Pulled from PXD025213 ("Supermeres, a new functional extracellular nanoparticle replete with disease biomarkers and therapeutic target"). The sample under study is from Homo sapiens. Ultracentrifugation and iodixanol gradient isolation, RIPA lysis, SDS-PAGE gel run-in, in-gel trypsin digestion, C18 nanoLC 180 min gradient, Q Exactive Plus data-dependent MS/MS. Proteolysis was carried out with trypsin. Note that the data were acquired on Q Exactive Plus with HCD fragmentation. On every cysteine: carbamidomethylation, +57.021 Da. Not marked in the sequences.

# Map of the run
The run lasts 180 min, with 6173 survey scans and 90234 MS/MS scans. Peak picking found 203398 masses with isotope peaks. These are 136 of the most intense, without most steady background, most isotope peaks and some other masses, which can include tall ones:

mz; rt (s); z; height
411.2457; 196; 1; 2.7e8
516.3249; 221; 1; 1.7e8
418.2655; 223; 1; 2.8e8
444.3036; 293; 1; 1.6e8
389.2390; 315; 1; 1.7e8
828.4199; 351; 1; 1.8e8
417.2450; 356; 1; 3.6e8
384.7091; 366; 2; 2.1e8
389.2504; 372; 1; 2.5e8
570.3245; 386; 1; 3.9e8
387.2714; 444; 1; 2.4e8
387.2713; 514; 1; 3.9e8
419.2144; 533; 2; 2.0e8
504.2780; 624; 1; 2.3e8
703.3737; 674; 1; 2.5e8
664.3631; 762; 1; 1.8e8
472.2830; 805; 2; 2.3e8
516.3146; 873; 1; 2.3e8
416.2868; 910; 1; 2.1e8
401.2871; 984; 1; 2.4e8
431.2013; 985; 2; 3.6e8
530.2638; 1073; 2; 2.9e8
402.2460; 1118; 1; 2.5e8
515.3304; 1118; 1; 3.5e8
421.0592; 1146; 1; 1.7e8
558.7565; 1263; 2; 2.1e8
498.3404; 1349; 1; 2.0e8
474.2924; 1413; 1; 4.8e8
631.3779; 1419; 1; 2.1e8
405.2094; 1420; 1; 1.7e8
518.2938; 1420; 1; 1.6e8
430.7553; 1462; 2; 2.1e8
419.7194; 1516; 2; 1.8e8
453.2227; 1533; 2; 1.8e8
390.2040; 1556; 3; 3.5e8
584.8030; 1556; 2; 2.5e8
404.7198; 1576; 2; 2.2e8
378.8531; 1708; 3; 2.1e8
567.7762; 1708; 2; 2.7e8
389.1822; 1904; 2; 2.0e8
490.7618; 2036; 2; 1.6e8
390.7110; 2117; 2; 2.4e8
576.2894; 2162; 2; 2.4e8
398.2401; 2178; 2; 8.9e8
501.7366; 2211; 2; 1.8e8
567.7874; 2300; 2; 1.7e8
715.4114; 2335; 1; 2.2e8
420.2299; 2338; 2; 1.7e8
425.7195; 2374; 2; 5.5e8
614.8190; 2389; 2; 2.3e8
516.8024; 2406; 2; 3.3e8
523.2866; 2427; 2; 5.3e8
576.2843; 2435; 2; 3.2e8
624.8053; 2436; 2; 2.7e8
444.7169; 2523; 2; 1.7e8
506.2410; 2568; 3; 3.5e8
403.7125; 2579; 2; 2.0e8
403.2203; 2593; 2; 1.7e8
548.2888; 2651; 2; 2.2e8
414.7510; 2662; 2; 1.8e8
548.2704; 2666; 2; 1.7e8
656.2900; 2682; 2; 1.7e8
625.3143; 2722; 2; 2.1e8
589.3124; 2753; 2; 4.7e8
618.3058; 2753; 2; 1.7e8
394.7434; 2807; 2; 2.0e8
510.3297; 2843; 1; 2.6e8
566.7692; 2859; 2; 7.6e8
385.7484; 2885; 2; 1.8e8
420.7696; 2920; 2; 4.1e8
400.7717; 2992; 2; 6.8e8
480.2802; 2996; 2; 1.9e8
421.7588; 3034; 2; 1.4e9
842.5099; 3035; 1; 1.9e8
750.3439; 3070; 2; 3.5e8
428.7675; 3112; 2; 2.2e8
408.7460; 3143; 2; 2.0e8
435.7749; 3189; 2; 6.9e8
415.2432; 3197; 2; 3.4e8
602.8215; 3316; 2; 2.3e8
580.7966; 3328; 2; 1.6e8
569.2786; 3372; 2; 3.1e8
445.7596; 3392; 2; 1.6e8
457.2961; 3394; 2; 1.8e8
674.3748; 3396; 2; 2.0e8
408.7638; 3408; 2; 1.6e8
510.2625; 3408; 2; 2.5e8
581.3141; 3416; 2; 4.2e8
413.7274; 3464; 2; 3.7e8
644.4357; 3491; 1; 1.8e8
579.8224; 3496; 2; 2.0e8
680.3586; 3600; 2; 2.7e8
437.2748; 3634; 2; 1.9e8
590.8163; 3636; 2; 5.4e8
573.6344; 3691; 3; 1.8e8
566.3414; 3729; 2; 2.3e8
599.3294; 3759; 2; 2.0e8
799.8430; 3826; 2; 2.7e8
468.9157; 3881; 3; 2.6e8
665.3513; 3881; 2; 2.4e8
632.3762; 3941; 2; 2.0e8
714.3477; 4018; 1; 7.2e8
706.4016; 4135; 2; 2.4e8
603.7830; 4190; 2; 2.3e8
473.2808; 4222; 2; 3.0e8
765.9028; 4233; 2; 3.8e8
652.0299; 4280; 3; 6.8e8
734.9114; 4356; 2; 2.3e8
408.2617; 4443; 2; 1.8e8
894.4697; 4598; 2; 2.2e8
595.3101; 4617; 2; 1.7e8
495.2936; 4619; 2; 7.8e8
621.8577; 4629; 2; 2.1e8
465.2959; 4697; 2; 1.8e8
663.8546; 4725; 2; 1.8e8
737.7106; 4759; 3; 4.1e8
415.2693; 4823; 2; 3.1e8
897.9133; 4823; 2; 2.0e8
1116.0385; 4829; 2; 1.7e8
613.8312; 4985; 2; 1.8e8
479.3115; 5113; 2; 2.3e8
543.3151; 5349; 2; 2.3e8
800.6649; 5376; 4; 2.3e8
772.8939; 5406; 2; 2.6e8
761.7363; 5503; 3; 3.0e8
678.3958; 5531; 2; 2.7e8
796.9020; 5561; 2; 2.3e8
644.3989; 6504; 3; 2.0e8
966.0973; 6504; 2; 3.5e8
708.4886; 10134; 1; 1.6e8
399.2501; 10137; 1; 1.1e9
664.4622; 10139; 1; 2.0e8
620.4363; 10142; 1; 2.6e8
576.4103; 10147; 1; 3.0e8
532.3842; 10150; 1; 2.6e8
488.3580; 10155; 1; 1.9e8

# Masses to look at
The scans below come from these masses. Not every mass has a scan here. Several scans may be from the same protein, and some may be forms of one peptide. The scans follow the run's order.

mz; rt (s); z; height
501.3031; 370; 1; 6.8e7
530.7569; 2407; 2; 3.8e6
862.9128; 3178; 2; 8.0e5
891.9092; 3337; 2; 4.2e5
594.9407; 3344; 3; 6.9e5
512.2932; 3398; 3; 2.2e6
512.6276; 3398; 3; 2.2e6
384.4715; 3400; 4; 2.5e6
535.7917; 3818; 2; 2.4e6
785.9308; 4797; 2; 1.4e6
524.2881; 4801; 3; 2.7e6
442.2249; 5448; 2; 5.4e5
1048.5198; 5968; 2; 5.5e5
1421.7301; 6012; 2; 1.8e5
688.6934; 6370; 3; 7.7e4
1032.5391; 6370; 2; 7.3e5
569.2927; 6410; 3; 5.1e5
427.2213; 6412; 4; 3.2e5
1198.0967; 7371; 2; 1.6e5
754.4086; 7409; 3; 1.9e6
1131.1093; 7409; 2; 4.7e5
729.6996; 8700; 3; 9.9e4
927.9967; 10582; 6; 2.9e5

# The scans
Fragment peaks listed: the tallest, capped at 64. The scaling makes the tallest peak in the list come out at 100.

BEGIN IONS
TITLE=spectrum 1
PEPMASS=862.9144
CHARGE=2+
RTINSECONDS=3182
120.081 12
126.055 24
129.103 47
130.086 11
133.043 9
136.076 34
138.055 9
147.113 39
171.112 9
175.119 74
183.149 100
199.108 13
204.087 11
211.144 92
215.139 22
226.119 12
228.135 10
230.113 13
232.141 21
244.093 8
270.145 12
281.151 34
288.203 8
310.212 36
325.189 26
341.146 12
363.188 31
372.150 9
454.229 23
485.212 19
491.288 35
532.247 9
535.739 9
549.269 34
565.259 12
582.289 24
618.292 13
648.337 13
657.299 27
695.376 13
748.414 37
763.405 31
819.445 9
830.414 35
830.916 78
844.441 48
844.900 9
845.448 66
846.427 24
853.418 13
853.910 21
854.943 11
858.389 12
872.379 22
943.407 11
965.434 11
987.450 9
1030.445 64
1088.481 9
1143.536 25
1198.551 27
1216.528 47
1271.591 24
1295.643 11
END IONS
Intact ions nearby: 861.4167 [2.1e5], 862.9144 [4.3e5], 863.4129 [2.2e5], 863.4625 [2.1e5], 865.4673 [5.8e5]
Proposed sequence: (+26.02)-IANEQISASSTYSDGR
Estimated probability: 0.85
From: Neuropilin-2 (NRP2, O60462)
Peak annotations:
136.08 → imm(Y)
175.12 → y1
183.15 → a2
211.14 → b2
232.14 → y2
325.19 → b3
372.15 → int. NEQ
454.23 → b4
565.26 → b5-NH3
582.29 → b5
695.38 → b6
853.91 → precursor-H2O²⁺
872.38 → y8
943.41 → y9
1030.45 → y10
1143.54 → y11
1271.59 → y12

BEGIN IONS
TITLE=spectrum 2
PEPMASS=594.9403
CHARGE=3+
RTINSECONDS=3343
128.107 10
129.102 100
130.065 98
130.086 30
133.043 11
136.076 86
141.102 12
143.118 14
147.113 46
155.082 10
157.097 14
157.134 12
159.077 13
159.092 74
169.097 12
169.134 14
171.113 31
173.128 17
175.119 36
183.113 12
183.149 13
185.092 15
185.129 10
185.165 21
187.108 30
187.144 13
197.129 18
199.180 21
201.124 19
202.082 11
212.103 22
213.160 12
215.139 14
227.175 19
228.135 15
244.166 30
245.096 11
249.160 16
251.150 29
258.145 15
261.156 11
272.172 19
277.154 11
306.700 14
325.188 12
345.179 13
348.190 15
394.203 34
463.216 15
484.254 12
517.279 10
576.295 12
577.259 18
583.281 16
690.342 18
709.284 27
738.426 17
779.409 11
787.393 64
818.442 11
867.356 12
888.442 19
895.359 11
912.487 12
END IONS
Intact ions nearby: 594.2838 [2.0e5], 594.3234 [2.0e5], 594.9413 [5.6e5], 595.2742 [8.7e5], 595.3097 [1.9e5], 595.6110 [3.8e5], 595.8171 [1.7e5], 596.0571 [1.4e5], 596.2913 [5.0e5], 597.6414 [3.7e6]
Proposed sequence: LHGDDNGWTPNLDSNK
Estimated probability: 0.99
From: Neuropilin-2 (NRP2, O60462)
Peak annotations:
129.10 → y1-H2O
130.09 → y1-NH3
147.11 → y1
159.09 → imm(W)
212.10 → b4²⁺
251.15 → b2
261.16 → y2
325.19 → int. PNL
348.19 → y3
394.20 → y7²⁺
463.22 → y4
576.30 → y5
690.34 → y6
709.28 → b7
787.39 → y7
888.44 → y8
895.36 → b8

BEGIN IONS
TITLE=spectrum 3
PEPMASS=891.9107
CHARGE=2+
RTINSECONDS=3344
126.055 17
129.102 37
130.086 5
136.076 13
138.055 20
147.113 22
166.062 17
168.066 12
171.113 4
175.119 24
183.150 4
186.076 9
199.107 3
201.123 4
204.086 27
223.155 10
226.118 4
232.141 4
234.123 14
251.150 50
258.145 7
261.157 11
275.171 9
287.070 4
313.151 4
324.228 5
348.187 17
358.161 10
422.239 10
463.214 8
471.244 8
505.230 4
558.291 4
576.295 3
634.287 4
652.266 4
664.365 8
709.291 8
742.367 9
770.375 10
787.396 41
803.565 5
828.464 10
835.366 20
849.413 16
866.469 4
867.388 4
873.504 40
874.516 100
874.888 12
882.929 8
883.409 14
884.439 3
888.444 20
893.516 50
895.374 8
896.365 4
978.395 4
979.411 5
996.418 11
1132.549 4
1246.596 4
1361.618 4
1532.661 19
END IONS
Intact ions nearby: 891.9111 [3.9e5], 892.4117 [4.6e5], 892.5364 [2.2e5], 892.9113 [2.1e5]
The same neutral mass as scan 2, in a different charge state and at about the same time. Recurring here: scan 2's b8, y1, y2, y3, y4, y5, y7 and y8.
Proposed sequence: LHGDDNGWTPNLDSNK
Estimated probability: 0.99
From: Neuropilin-2 (NRP2, O60462)
Peak annotations:
129.10 → y1-H2O
130.09 → y1-NH3
147.11 → y1
223.16 → a2
251.15 → b2
261.16 → y2
313.15 → int. TPN
348.19 → y3
463.21 → y4
558.29 → y5-H2O
576.30 → y5
652.27 → b6
709.29 → b7
770.38 → y7-NH3
787.40 → y7
835.37 → y15²⁺
888.44 → y8
895.37 → b8
978.40 → b9-H2O
996.42 → b9
1532.66 → y14

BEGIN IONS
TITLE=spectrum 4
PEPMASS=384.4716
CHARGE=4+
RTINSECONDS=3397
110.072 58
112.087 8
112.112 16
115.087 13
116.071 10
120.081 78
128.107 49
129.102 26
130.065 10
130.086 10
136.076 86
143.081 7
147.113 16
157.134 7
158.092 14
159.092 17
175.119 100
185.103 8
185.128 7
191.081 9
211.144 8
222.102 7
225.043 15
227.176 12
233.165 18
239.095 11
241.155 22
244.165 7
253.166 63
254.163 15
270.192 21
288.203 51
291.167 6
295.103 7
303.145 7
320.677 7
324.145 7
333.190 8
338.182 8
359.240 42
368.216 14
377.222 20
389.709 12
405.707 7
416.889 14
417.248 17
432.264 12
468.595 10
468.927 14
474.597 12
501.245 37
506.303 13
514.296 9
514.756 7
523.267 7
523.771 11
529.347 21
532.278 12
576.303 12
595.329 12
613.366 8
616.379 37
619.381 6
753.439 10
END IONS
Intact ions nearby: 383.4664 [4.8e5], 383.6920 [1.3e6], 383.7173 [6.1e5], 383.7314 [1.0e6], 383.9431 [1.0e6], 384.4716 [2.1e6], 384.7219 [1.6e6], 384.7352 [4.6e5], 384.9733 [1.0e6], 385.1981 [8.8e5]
Proposed sequence: IRPQTWHSGIALR
Estimated probability: 0.99
From: Neuropilin-2 (NRP2, O60462)
Peak annotations:
110.07 → imm(H)
112.09 → imm(R-NH3)
157.13 → int. IA-CO
158.09 → y1-NH3
159.09 → imm(W)
175.12 → y1
185.13 → int. IA
253.17 → b2-NH3
254.16 → int. RP
270.19 → b2
288.20 → y2
324.15 → int. WH
359.24 → y3
368.22 → y7-H2O²⁺
377.22 → y7²⁺
474.60 → y12³⁺
523.27 → b9-H2O²⁺
529.35 → y5
532.28 → b9²⁺
576.30 → y10-NH3²⁺
616.38 → y6
753.44 → y7

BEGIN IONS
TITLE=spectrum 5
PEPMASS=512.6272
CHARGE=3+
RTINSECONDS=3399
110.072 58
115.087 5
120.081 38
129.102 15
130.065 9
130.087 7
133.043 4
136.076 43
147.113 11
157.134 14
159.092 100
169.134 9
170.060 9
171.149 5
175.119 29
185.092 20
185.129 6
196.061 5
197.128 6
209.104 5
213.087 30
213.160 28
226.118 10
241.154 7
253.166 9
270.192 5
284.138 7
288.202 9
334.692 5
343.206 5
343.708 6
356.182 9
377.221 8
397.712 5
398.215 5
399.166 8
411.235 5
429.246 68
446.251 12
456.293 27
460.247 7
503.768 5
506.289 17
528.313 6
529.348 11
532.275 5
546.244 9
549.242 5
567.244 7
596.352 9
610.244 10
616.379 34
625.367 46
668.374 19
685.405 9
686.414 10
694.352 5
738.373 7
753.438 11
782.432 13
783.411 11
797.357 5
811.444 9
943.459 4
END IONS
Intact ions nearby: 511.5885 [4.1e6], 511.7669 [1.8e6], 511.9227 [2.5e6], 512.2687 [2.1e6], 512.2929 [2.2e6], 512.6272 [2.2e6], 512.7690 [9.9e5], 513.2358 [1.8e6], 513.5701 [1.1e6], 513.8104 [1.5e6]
Proposed sequence: IRPQTWHSGIALR as its M+1 isotope
Estimated probability: 0.99
From: Neuropilin-2 (NRP2, O60462)
Peak annotations:
110.07 → imm(H)
159.09 → imm(W)
175.12 → y1
253.17 → b2-NH3
270.19 → b2
288.20 → y2
377.22 → y7²⁺
460.25 → b7²⁺
503.77 → b8²⁺
506.29 → precursor-H2O³⁺
529.35 → y5
532.28 → b9²⁺
596.35 → b5
616.38 → y6
753.44 → y7
782.43 → b6

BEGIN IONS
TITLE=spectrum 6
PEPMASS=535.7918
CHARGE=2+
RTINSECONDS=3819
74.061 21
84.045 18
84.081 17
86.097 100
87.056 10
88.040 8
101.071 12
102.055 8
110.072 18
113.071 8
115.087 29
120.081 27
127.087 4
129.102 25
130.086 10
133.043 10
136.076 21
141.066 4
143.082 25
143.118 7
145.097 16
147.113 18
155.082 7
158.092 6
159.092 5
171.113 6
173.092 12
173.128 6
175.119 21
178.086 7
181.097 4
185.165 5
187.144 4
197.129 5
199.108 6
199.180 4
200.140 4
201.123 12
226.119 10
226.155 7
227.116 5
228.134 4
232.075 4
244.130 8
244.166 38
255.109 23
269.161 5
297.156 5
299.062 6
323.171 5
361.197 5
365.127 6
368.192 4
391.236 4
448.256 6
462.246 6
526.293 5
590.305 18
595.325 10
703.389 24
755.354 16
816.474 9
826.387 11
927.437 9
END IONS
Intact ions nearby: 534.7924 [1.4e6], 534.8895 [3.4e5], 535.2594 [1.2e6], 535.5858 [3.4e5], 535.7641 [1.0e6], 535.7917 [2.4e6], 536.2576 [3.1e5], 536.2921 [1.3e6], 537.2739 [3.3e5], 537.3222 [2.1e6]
Proposed sequence: (+26.02)-NNIIQTWR
Estimated probability: 0.90
From: Glycine--tRNA ligase (GARS1, P41250)
Peak annotations:
74.06 → imm(T)
84.05 → imm(Q-NH3)
86.10 → imm(L/I)
87.06 → imm(N)
101.07 → imm(Q)
113.07 → a1
141.07 → b1
158.09 → y1-NH3
159.09 → imm(W)
175.12 → y1
227.12 → a2
255.11 → b2
361.20 → y2
368.19 → b3
462.25 → y3
590.31 → y4
703.39 → y5
816.47 → y6

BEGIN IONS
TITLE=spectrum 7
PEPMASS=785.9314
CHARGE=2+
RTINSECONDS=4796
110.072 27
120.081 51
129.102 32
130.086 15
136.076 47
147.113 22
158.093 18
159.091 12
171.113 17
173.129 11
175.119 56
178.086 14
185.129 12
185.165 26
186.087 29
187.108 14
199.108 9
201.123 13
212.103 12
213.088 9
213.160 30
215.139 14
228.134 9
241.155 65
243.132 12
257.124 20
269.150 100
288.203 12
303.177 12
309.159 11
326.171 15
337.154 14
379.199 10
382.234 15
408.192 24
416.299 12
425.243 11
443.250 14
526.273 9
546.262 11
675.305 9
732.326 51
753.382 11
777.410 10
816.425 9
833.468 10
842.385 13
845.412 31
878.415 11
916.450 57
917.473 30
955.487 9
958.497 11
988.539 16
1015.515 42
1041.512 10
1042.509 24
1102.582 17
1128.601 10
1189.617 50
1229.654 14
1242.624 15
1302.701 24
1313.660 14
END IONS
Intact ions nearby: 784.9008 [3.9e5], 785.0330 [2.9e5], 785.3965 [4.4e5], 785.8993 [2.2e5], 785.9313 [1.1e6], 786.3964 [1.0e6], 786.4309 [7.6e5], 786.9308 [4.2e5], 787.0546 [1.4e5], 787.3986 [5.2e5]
Proposed sequence: VLETLVALGEEQNR
Estimated probability: 0.99
From: HEAT repeat-containing protein 5B (HEATR5B, Q9P2D3)
Peak annotations:
158.09 → y1-NH3
175.12 → y1
185.17 → a2
213.16 → b2
425.24 → b4-H2O
443.25 → b4
546.26 → y4
675.31 → y5
732.33 → y6
777.41 → precursor-NH3²⁺
845.41 → y7
916.45 → y8
1015.52 → y9
1128.60 → y10
1229.65 → y11

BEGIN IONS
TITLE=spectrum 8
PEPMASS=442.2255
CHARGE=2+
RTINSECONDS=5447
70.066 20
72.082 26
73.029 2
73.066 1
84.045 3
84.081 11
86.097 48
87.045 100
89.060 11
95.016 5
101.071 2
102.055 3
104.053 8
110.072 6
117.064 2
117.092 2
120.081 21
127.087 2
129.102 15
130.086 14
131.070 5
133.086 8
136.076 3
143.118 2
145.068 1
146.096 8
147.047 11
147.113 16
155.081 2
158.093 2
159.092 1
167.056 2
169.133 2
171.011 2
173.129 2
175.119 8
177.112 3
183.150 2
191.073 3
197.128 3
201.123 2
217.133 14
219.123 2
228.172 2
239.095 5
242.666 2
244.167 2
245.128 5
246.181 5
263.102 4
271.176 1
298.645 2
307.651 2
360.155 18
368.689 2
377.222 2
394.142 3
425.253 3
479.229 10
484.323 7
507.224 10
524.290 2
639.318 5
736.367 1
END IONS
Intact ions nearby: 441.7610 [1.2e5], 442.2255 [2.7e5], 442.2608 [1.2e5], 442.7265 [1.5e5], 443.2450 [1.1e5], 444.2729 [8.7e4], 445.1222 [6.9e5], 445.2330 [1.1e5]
Proposed sequence: unidentified

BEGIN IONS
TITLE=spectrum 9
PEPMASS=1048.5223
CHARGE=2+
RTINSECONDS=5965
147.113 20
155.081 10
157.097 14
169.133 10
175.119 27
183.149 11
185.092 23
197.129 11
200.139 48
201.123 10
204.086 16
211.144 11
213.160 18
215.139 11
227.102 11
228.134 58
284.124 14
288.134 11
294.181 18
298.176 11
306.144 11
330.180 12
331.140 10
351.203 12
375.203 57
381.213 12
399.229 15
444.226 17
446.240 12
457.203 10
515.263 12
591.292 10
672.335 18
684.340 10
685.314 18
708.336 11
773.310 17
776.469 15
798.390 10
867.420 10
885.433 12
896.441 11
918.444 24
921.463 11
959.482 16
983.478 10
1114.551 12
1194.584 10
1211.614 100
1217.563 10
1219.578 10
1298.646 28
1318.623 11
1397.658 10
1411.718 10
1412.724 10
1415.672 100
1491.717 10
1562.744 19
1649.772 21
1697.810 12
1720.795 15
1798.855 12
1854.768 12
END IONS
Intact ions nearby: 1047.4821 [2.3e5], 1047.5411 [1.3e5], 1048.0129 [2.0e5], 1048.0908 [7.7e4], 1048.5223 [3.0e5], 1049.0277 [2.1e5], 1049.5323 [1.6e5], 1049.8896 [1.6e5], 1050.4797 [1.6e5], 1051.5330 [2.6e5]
Proposed sequence: SPITGNDLSPPVSFNLM(+31.99)FK
Estimated probability: 0.90
From: Glycine--tRNA ligase (GARS1, P41250)
Peak annotations:
147.11 → y1
157.10 → a2
185.09 → b2
294.18 → y2
298.18 → b3
375.20 → int. FNL
381.21 → b4-H2O
399.23 → b4
457.20 → y3
684.34 → y5
685.31 → b7
798.39 → b8
867.42 → b9-H2O
885.43 → b9
918.44 → y7
1114.55 → y9
1194.58 → y10-NH3
1211.61 → y10
1298.65 → y11
1411.72 → y12
1412.72 → b14
1697.81 → y15
1798.86 → y16

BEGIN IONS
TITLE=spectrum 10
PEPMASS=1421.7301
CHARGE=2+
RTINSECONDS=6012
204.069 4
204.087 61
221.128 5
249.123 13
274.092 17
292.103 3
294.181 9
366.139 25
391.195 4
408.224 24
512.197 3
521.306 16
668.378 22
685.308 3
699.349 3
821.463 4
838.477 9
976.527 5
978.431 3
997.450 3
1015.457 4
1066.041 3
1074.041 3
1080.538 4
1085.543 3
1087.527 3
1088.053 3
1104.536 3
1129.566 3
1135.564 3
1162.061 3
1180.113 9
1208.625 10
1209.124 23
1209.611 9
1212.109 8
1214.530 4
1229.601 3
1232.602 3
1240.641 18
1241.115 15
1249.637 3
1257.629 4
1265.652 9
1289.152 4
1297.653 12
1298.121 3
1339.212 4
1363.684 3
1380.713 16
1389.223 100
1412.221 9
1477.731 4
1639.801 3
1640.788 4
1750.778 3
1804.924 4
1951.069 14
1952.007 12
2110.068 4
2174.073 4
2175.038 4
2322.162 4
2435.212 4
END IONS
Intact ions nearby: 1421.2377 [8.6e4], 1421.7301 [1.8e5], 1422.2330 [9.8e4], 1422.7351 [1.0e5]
Proposed sequence: TFIGPGGNM(+15.99)PGYLRPETAQ(+0.98)GIFLNFK
Estimated probability: 0.85
From: Glycine--tRNA ligase (GARS1, P41250)
Peak annotations:
221.13 → a2
249.12 → b2
294.18 → y2
391.20 → y3-NH3
408.22 → y3
521.31 → y4
668.38 → y5
821.46 → y7-NH3
838.48 → y7
976.53 → y17²⁺
1135.56 → y20²⁺
1209.12 → b23-H2O²⁺
1209.61 → b23-NH3²⁺
1232.60 → y23-NH3²⁺
1241.12 → y23²⁺
1257.63 → b13-CH4SO
1265.65 → y24-CH4SO²⁺
1289.15 → y24-NH3²⁺
1297.65 → y24²⁺
1477.73 → b14
1952.01 → y17
2175.04 → b21
2322.16 → b22
2435.21 → b23

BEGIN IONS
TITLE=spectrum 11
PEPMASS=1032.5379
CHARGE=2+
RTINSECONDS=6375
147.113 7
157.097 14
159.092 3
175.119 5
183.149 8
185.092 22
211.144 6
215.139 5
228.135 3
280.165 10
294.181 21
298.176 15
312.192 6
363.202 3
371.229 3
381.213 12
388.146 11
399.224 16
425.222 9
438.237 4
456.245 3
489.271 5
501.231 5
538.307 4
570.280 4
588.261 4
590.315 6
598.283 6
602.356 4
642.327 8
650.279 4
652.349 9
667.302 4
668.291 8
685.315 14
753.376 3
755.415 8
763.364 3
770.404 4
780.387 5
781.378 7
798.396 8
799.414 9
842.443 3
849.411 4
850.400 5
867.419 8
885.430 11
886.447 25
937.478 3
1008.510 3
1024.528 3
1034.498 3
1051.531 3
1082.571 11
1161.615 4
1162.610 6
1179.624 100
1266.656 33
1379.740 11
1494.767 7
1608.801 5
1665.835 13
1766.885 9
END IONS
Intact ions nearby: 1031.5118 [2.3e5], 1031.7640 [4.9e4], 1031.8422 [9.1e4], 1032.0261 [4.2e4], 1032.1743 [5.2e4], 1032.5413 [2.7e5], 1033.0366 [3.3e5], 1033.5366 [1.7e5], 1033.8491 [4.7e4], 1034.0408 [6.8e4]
Against scan 9, this peptide measures about 31.97 Da lighter. Shared peaks include that scan's b2, b3, b4, b7, b8, b9, y1 and y2. Shifted by that mass: scan 9's y9 to 1082.57, y10 to 1179.62, y11 to 1266.66, y12 to 1379.74, y15 to 1665.84.
Proposed sequence: SPITGNDLSPPVSFNLMFK
Estimated probability: 0.99
From: Glycine--tRNA ligase (GARS1, P41250)
Peak annotations:
147.11 → y1
157.10 → a2
183.15 → int. PI-CO
185.09 → b2
211.14 → int. PI
215.14 → int. IT
228.14 → int. NL
280.17 → b3-H2O
294.18 → y2
298.18 → b3
312.19 → int. PIT
371.23 → a4
381.21 → b4-H2O
388.15 → int. TGND
399.22 → b4
425.22 → y3
438.24 → b5-H2O
456.25 → b5
538.31 → y4
590.32 → y10²⁺
598.28 → int. PITGND
642.33 → int. PPVSFN
652.35 → y5
667.30 → b7-H2O
668.29 → b7-NH3
685.32 → b7
770.40 → a8
780.39 → b8-H2O
781.38 → b8-NH3
798.40 → b8
799.41 → y6
867.42 → b9-H2O
885.43 → b9
886.45 → y7
1082.57 → y9
1161.62 → y10-H2O
1162.61 → y10-H2O+i
1179.62 → y10
1266.66 → y11
1379.74 → y12
1494.77 → y13
1608.80 → y14
1665.84 → y15
1766.89 → y16

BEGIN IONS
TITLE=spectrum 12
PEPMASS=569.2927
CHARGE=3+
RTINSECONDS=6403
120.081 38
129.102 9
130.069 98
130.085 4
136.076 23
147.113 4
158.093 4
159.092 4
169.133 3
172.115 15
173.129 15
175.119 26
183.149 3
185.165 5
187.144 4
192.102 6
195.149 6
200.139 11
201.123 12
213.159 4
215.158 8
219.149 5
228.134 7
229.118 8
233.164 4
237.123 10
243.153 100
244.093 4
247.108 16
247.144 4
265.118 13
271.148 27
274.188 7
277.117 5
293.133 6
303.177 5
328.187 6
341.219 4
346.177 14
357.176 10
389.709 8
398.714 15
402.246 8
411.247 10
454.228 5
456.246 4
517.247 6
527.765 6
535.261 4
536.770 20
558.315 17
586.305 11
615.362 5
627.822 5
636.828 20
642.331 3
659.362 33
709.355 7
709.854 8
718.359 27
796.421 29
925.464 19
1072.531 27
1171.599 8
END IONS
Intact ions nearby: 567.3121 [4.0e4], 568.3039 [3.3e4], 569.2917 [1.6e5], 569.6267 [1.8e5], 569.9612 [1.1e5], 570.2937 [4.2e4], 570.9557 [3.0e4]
Proposed sequence: (+26.02)-IMYTVFEHTFHVR
Estimated probability: 0.85
From: Glycine--tRNA ligase (GARS1, P41250)
Peak annotations:
120.08 → imm(F)
136.08 → imm(Y)
158.09 → y1-NH3
173.13 → int. TV-CO
175.12 → y1
201.12 → int. TV
219.15 → int. VF-CO
237.12 → int. YT-CO
243.15 → a2
247.11 → int. YT-H2O
247.14 → int. VF
265.12 → int. YT
271.15 → b2
274.19 → y2
277.12 → int. FE
389.71 → y6-H2O²⁺
398.71 → y6²⁺
411.25 → y3
454.23 → y7-H2O²⁺
517.25 → b4-H2O
527.77 → y8-H2O²⁺
535.26 → b4
536.77 → y8²⁺
558.32 → y4
586.31 → y9²⁺
627.82 → y10-H2O²⁺
636.83 → y10²⁺
642.33 → y5-NH3
659.36 → y5
709.36 → y11-H2O²⁺
709.85 → y11-H2O²⁺+i
718.36 → y11²⁺
796.42 → y6
925.46 → y7
1072.53 → y8
1171.60 → y9

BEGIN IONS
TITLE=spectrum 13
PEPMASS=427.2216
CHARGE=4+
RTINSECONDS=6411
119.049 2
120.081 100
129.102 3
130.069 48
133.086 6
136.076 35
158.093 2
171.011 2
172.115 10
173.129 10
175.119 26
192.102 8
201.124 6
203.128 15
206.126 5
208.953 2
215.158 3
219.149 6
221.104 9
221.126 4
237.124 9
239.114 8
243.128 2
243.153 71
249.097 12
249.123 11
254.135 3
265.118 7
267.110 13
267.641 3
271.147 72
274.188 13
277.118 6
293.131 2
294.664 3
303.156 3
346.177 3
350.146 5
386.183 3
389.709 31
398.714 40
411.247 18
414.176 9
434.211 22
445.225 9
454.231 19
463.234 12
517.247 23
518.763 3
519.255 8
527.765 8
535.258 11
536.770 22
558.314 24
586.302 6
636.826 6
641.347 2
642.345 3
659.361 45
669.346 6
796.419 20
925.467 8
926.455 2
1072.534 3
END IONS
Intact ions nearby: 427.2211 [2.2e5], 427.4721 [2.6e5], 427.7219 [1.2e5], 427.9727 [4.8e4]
Same neutral mass as scan 12, in a different charge state and at about the same time. The peaks in common include that scan's y5, y6, y6²⁺, y7, y8, y8²⁺, y9²⁺ and y10²⁺.
Proposed sequence: (+26.02)-IMYTVFEHTFHVR
Estimated probability: 0.80
From: Glycine--tRNA ligase (GARS1, P41250), if the peptide is right
Peak annotations:
120.08 → imm(F)
136.08 → imm(Y)
158.09 → y1-NH3
173.13 → int. TV-CO
175.12 → y1
201.12 → int. TV
206.13 → y3²⁺
221.10 → int. HT-H2O
221.13 → int. TF-CO
237.12 → int. YT-CO
239.11 → int. HT
243.15 → a2
249.10 → int. EH-H2O
249.12 → int. TF
265.12 → int. YT
267.11 → int. EH
271.15 → b2
274.19 → y2
277.12 → int. FE
386.18 → int. HTF
389.71 → y6-H2O²⁺
398.71 → y6²⁺
411.25 → y3
414.18 → int. FEH
434.21 → b3
454.23 → y7-H2O²⁺
463.23 → y7²⁺
517.25 → b4-H2O
527.77 → y8-H2O²⁺
535.26 → b4
536.77 → y8²⁺
558.31 → y4
586.30 → y9²⁺
636.83 → y10²⁺
641.35 → y5-H2O
659.36 → y5
796.42 → y6
925.47 → y7
1072.53 → y8

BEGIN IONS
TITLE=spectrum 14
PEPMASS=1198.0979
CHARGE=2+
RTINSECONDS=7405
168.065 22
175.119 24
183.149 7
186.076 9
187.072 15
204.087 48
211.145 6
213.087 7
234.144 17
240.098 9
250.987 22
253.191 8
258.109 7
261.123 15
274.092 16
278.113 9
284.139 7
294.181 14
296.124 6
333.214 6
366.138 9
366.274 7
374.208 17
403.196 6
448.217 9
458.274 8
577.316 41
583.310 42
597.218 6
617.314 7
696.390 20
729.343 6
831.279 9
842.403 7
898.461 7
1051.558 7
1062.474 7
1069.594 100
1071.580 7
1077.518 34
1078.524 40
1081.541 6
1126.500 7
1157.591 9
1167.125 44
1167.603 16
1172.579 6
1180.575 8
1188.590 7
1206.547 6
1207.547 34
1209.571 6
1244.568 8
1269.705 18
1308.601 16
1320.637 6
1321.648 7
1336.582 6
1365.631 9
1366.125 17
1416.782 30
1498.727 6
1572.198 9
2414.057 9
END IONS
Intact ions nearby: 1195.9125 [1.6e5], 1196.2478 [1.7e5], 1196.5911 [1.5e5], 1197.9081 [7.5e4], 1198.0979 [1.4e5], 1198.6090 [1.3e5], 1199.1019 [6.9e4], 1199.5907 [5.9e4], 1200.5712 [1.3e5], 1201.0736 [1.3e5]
Proposed sequence: QEGETSSM(+15.99)IFSIPYIISYVSK
Estimated probability: 0.90
From: Oxaloacetate tautomerase FAHD1, mitochondrial (FAHD1, Q6P587)
Peak annotations:
234.14 → y2
240.10 → b2-H2O
258.11 → b2
333.21 → y3
374.21 → int. IPY
583.31 → y5
696.39 → y6
1062.47 → b10-CH4SO
1069.59 → y9
1269.71 → y11
1416.78 → y12

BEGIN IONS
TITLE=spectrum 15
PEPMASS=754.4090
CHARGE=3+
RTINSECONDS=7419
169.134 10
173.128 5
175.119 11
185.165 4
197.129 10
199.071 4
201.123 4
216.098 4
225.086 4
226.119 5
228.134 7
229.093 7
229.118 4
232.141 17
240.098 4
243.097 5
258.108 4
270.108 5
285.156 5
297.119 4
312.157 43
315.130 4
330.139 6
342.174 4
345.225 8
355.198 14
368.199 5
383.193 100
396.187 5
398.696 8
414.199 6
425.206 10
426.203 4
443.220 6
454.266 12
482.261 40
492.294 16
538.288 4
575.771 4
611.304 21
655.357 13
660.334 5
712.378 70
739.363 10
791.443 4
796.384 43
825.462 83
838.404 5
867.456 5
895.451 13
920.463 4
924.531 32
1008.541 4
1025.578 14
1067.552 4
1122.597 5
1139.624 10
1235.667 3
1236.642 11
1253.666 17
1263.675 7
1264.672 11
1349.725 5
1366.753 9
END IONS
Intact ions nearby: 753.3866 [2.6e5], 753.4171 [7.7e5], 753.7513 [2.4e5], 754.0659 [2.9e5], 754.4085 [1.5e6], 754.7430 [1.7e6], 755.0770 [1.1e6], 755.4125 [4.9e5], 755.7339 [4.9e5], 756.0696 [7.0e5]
Proposed sequence: (+26.02)-LGDAVEQGVINNTVLGYFIGR
Estimated probability: 0.90
From: Glycine--tRNA ligase (GARS1, P41250)
Peak annotations:
169.13 → a2
173.13 → int. TV-CO
175.12 → y1
197.13 → b2
201.12 → int. TV
216.10 → int. NT
228.13 → int. IN
229.09 → int. NN
229.12 → int. VE
232.14 → y2
240.10 → int. EQ-H2O
258.11 → int. EQ
285.16 → int. QGV
297.12 → int. EQG-H2O
312.16 → b3
315.13 → int. EQG
330.14 → int. NNT
345.23 → y3
355.20 → a4
383.19 → b4
414.20 → int. VEQG
454.27 → a5
482.26 → b5
492.29 → y4
611.30 → b6
655.36 → y5
712.38 → y6
739.36 → b7
796.38 → b8
825.46 → y7
867.46 → a9
895.45 → b9
924.53 → y8
1008.54 → b10
1025.58 → y9
1139.62 → y10
1253.67 → y11
1349.73 → y12-NH3
1366.75 → y12

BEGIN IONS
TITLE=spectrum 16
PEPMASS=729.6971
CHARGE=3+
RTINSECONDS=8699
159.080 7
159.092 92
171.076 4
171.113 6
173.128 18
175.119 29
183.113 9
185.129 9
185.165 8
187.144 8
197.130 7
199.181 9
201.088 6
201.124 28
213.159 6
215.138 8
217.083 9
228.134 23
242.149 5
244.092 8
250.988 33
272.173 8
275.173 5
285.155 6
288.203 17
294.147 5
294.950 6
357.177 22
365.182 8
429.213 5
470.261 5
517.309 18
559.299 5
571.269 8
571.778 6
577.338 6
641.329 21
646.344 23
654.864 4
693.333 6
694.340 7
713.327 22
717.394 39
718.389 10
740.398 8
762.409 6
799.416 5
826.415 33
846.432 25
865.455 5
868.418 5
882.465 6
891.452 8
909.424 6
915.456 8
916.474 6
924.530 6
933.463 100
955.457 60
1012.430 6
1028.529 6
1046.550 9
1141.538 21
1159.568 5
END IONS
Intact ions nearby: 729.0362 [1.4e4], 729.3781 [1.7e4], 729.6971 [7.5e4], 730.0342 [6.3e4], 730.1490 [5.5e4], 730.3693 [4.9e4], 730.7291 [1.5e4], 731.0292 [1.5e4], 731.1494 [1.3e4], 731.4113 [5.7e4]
Proposed sequence: DTVHM(+15.99)LLEWLSEAEQTLR
Estimated probability: 0.99
From: Microtubule-actin cross-linking factor 1, isoforms 1/2/3/4/5 (MACF1, Q9UPN3)
Peak annotations:
159.09 → imm(W)
173.13 → int. TV-CO
175.12 → y1
183.11 → int. TV-H2O
187.14 → int. TL-CO
197.13 → int. TL-H2O
201.09 → int. EA
201.12 → int. TV
215.14 → int. TL
217.08 → b2
288.20 → y2
429.21 → int. LEW
517.31 → y4
571.27 → b9²⁺
646.34 → y5
713.33 → b6
717.39 → y6
762.41 → b7-CH4SO
826.42 → b7
846.43 → y7
891.45 → b8-CH4SO
915.46 → y8-H2O
933.46 → y8
955.46 → b8
1028.53 → y9-H2O
1046.55 → y9
1141.54 → b9

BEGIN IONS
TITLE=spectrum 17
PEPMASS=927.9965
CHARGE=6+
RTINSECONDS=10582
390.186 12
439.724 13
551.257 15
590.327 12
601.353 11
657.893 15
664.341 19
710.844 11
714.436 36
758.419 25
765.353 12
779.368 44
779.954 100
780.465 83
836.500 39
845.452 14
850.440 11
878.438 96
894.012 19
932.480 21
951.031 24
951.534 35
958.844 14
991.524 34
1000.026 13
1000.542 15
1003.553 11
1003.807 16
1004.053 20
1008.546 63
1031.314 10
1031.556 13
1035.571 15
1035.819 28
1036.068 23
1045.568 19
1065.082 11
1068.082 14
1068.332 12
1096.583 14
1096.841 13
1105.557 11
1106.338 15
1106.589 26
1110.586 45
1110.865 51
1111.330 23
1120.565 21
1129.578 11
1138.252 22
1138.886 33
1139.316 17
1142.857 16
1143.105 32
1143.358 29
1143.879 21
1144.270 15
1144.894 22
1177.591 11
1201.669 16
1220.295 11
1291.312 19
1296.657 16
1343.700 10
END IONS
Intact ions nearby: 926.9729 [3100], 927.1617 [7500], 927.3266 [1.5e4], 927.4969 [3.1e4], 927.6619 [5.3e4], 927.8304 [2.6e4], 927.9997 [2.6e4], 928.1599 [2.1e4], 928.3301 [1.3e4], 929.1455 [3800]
Proposed sequence: unassigned

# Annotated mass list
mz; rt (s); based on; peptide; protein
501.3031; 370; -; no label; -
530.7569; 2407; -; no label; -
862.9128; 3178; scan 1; (+26.02)-IANEQISASSTYSDGR; NRP2
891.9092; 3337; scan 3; LHGDDNGWTPNLDSNK; NRP2
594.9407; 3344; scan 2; LHGDDNGWTPNLDSNK; NRP2
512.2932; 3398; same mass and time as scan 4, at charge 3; IRPQTWHSGIALR; NRP2
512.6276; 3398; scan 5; IRPQTWHSGIALR as its M+1 isotope; NRP2
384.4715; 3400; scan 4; IRPQTWHSGIALR; NRP2
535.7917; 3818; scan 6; (+26.02)-NNIIQTWR; GARS1
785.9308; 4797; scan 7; VLETLVALGEEQNR; HEATR5B
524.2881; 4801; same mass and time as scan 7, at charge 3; VLETLVALGEEQNR; HEATR5B
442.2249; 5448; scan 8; no label; -
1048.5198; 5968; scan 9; SPITGNDLSPPVSFNLM(+31.99)FK; GARS1
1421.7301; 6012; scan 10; TFIGPGGNM(+15.99)PGYLRPETAQ(+0.98)GIFLNFK; GARS1
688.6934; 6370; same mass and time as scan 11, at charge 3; SPITGNDLSPPVSFNLMFK; GARS1
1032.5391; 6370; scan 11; SPITGNDLSPPVSFNLMFK; GARS1
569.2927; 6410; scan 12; (+26.02)-IMYTVFEHTFHVR; GARS1
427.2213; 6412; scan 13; (+26.02)-IMYTVFEHTFHVR (uncertain); GARS1, if the peptide is right
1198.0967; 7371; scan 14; QEGETSSM(+15.99)IFSIPYIISYVSK; FAHD1
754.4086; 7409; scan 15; (+26.02)-LGDAVEQGVINNTVLGYFIGR; GARS1
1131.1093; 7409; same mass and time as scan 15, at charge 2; (+26.02)-LGDAVEQGVINNTVLGYFIGR; GARS1
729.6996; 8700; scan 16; DTVHM(+15.99)LLEWLSEAEQTLR; MACF1
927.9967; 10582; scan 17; no label; -

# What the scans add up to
- Scans 1, 2, 3, 4 and 5: 3 peptides of Neuropilin-2 (NRP2, O60462). These scans cover residues 288-303, 311-326 and 409-421 of its 931 residues.
- Scans 6, 9, 10, 11, 12 and 15: 5 peptides of Glycine--tRNA ligase (GARS1, P41250). These scans cover residues 159-166, 265-309, 392-412 and 584-596 of its 739 residues. Scan 13 may belong here too.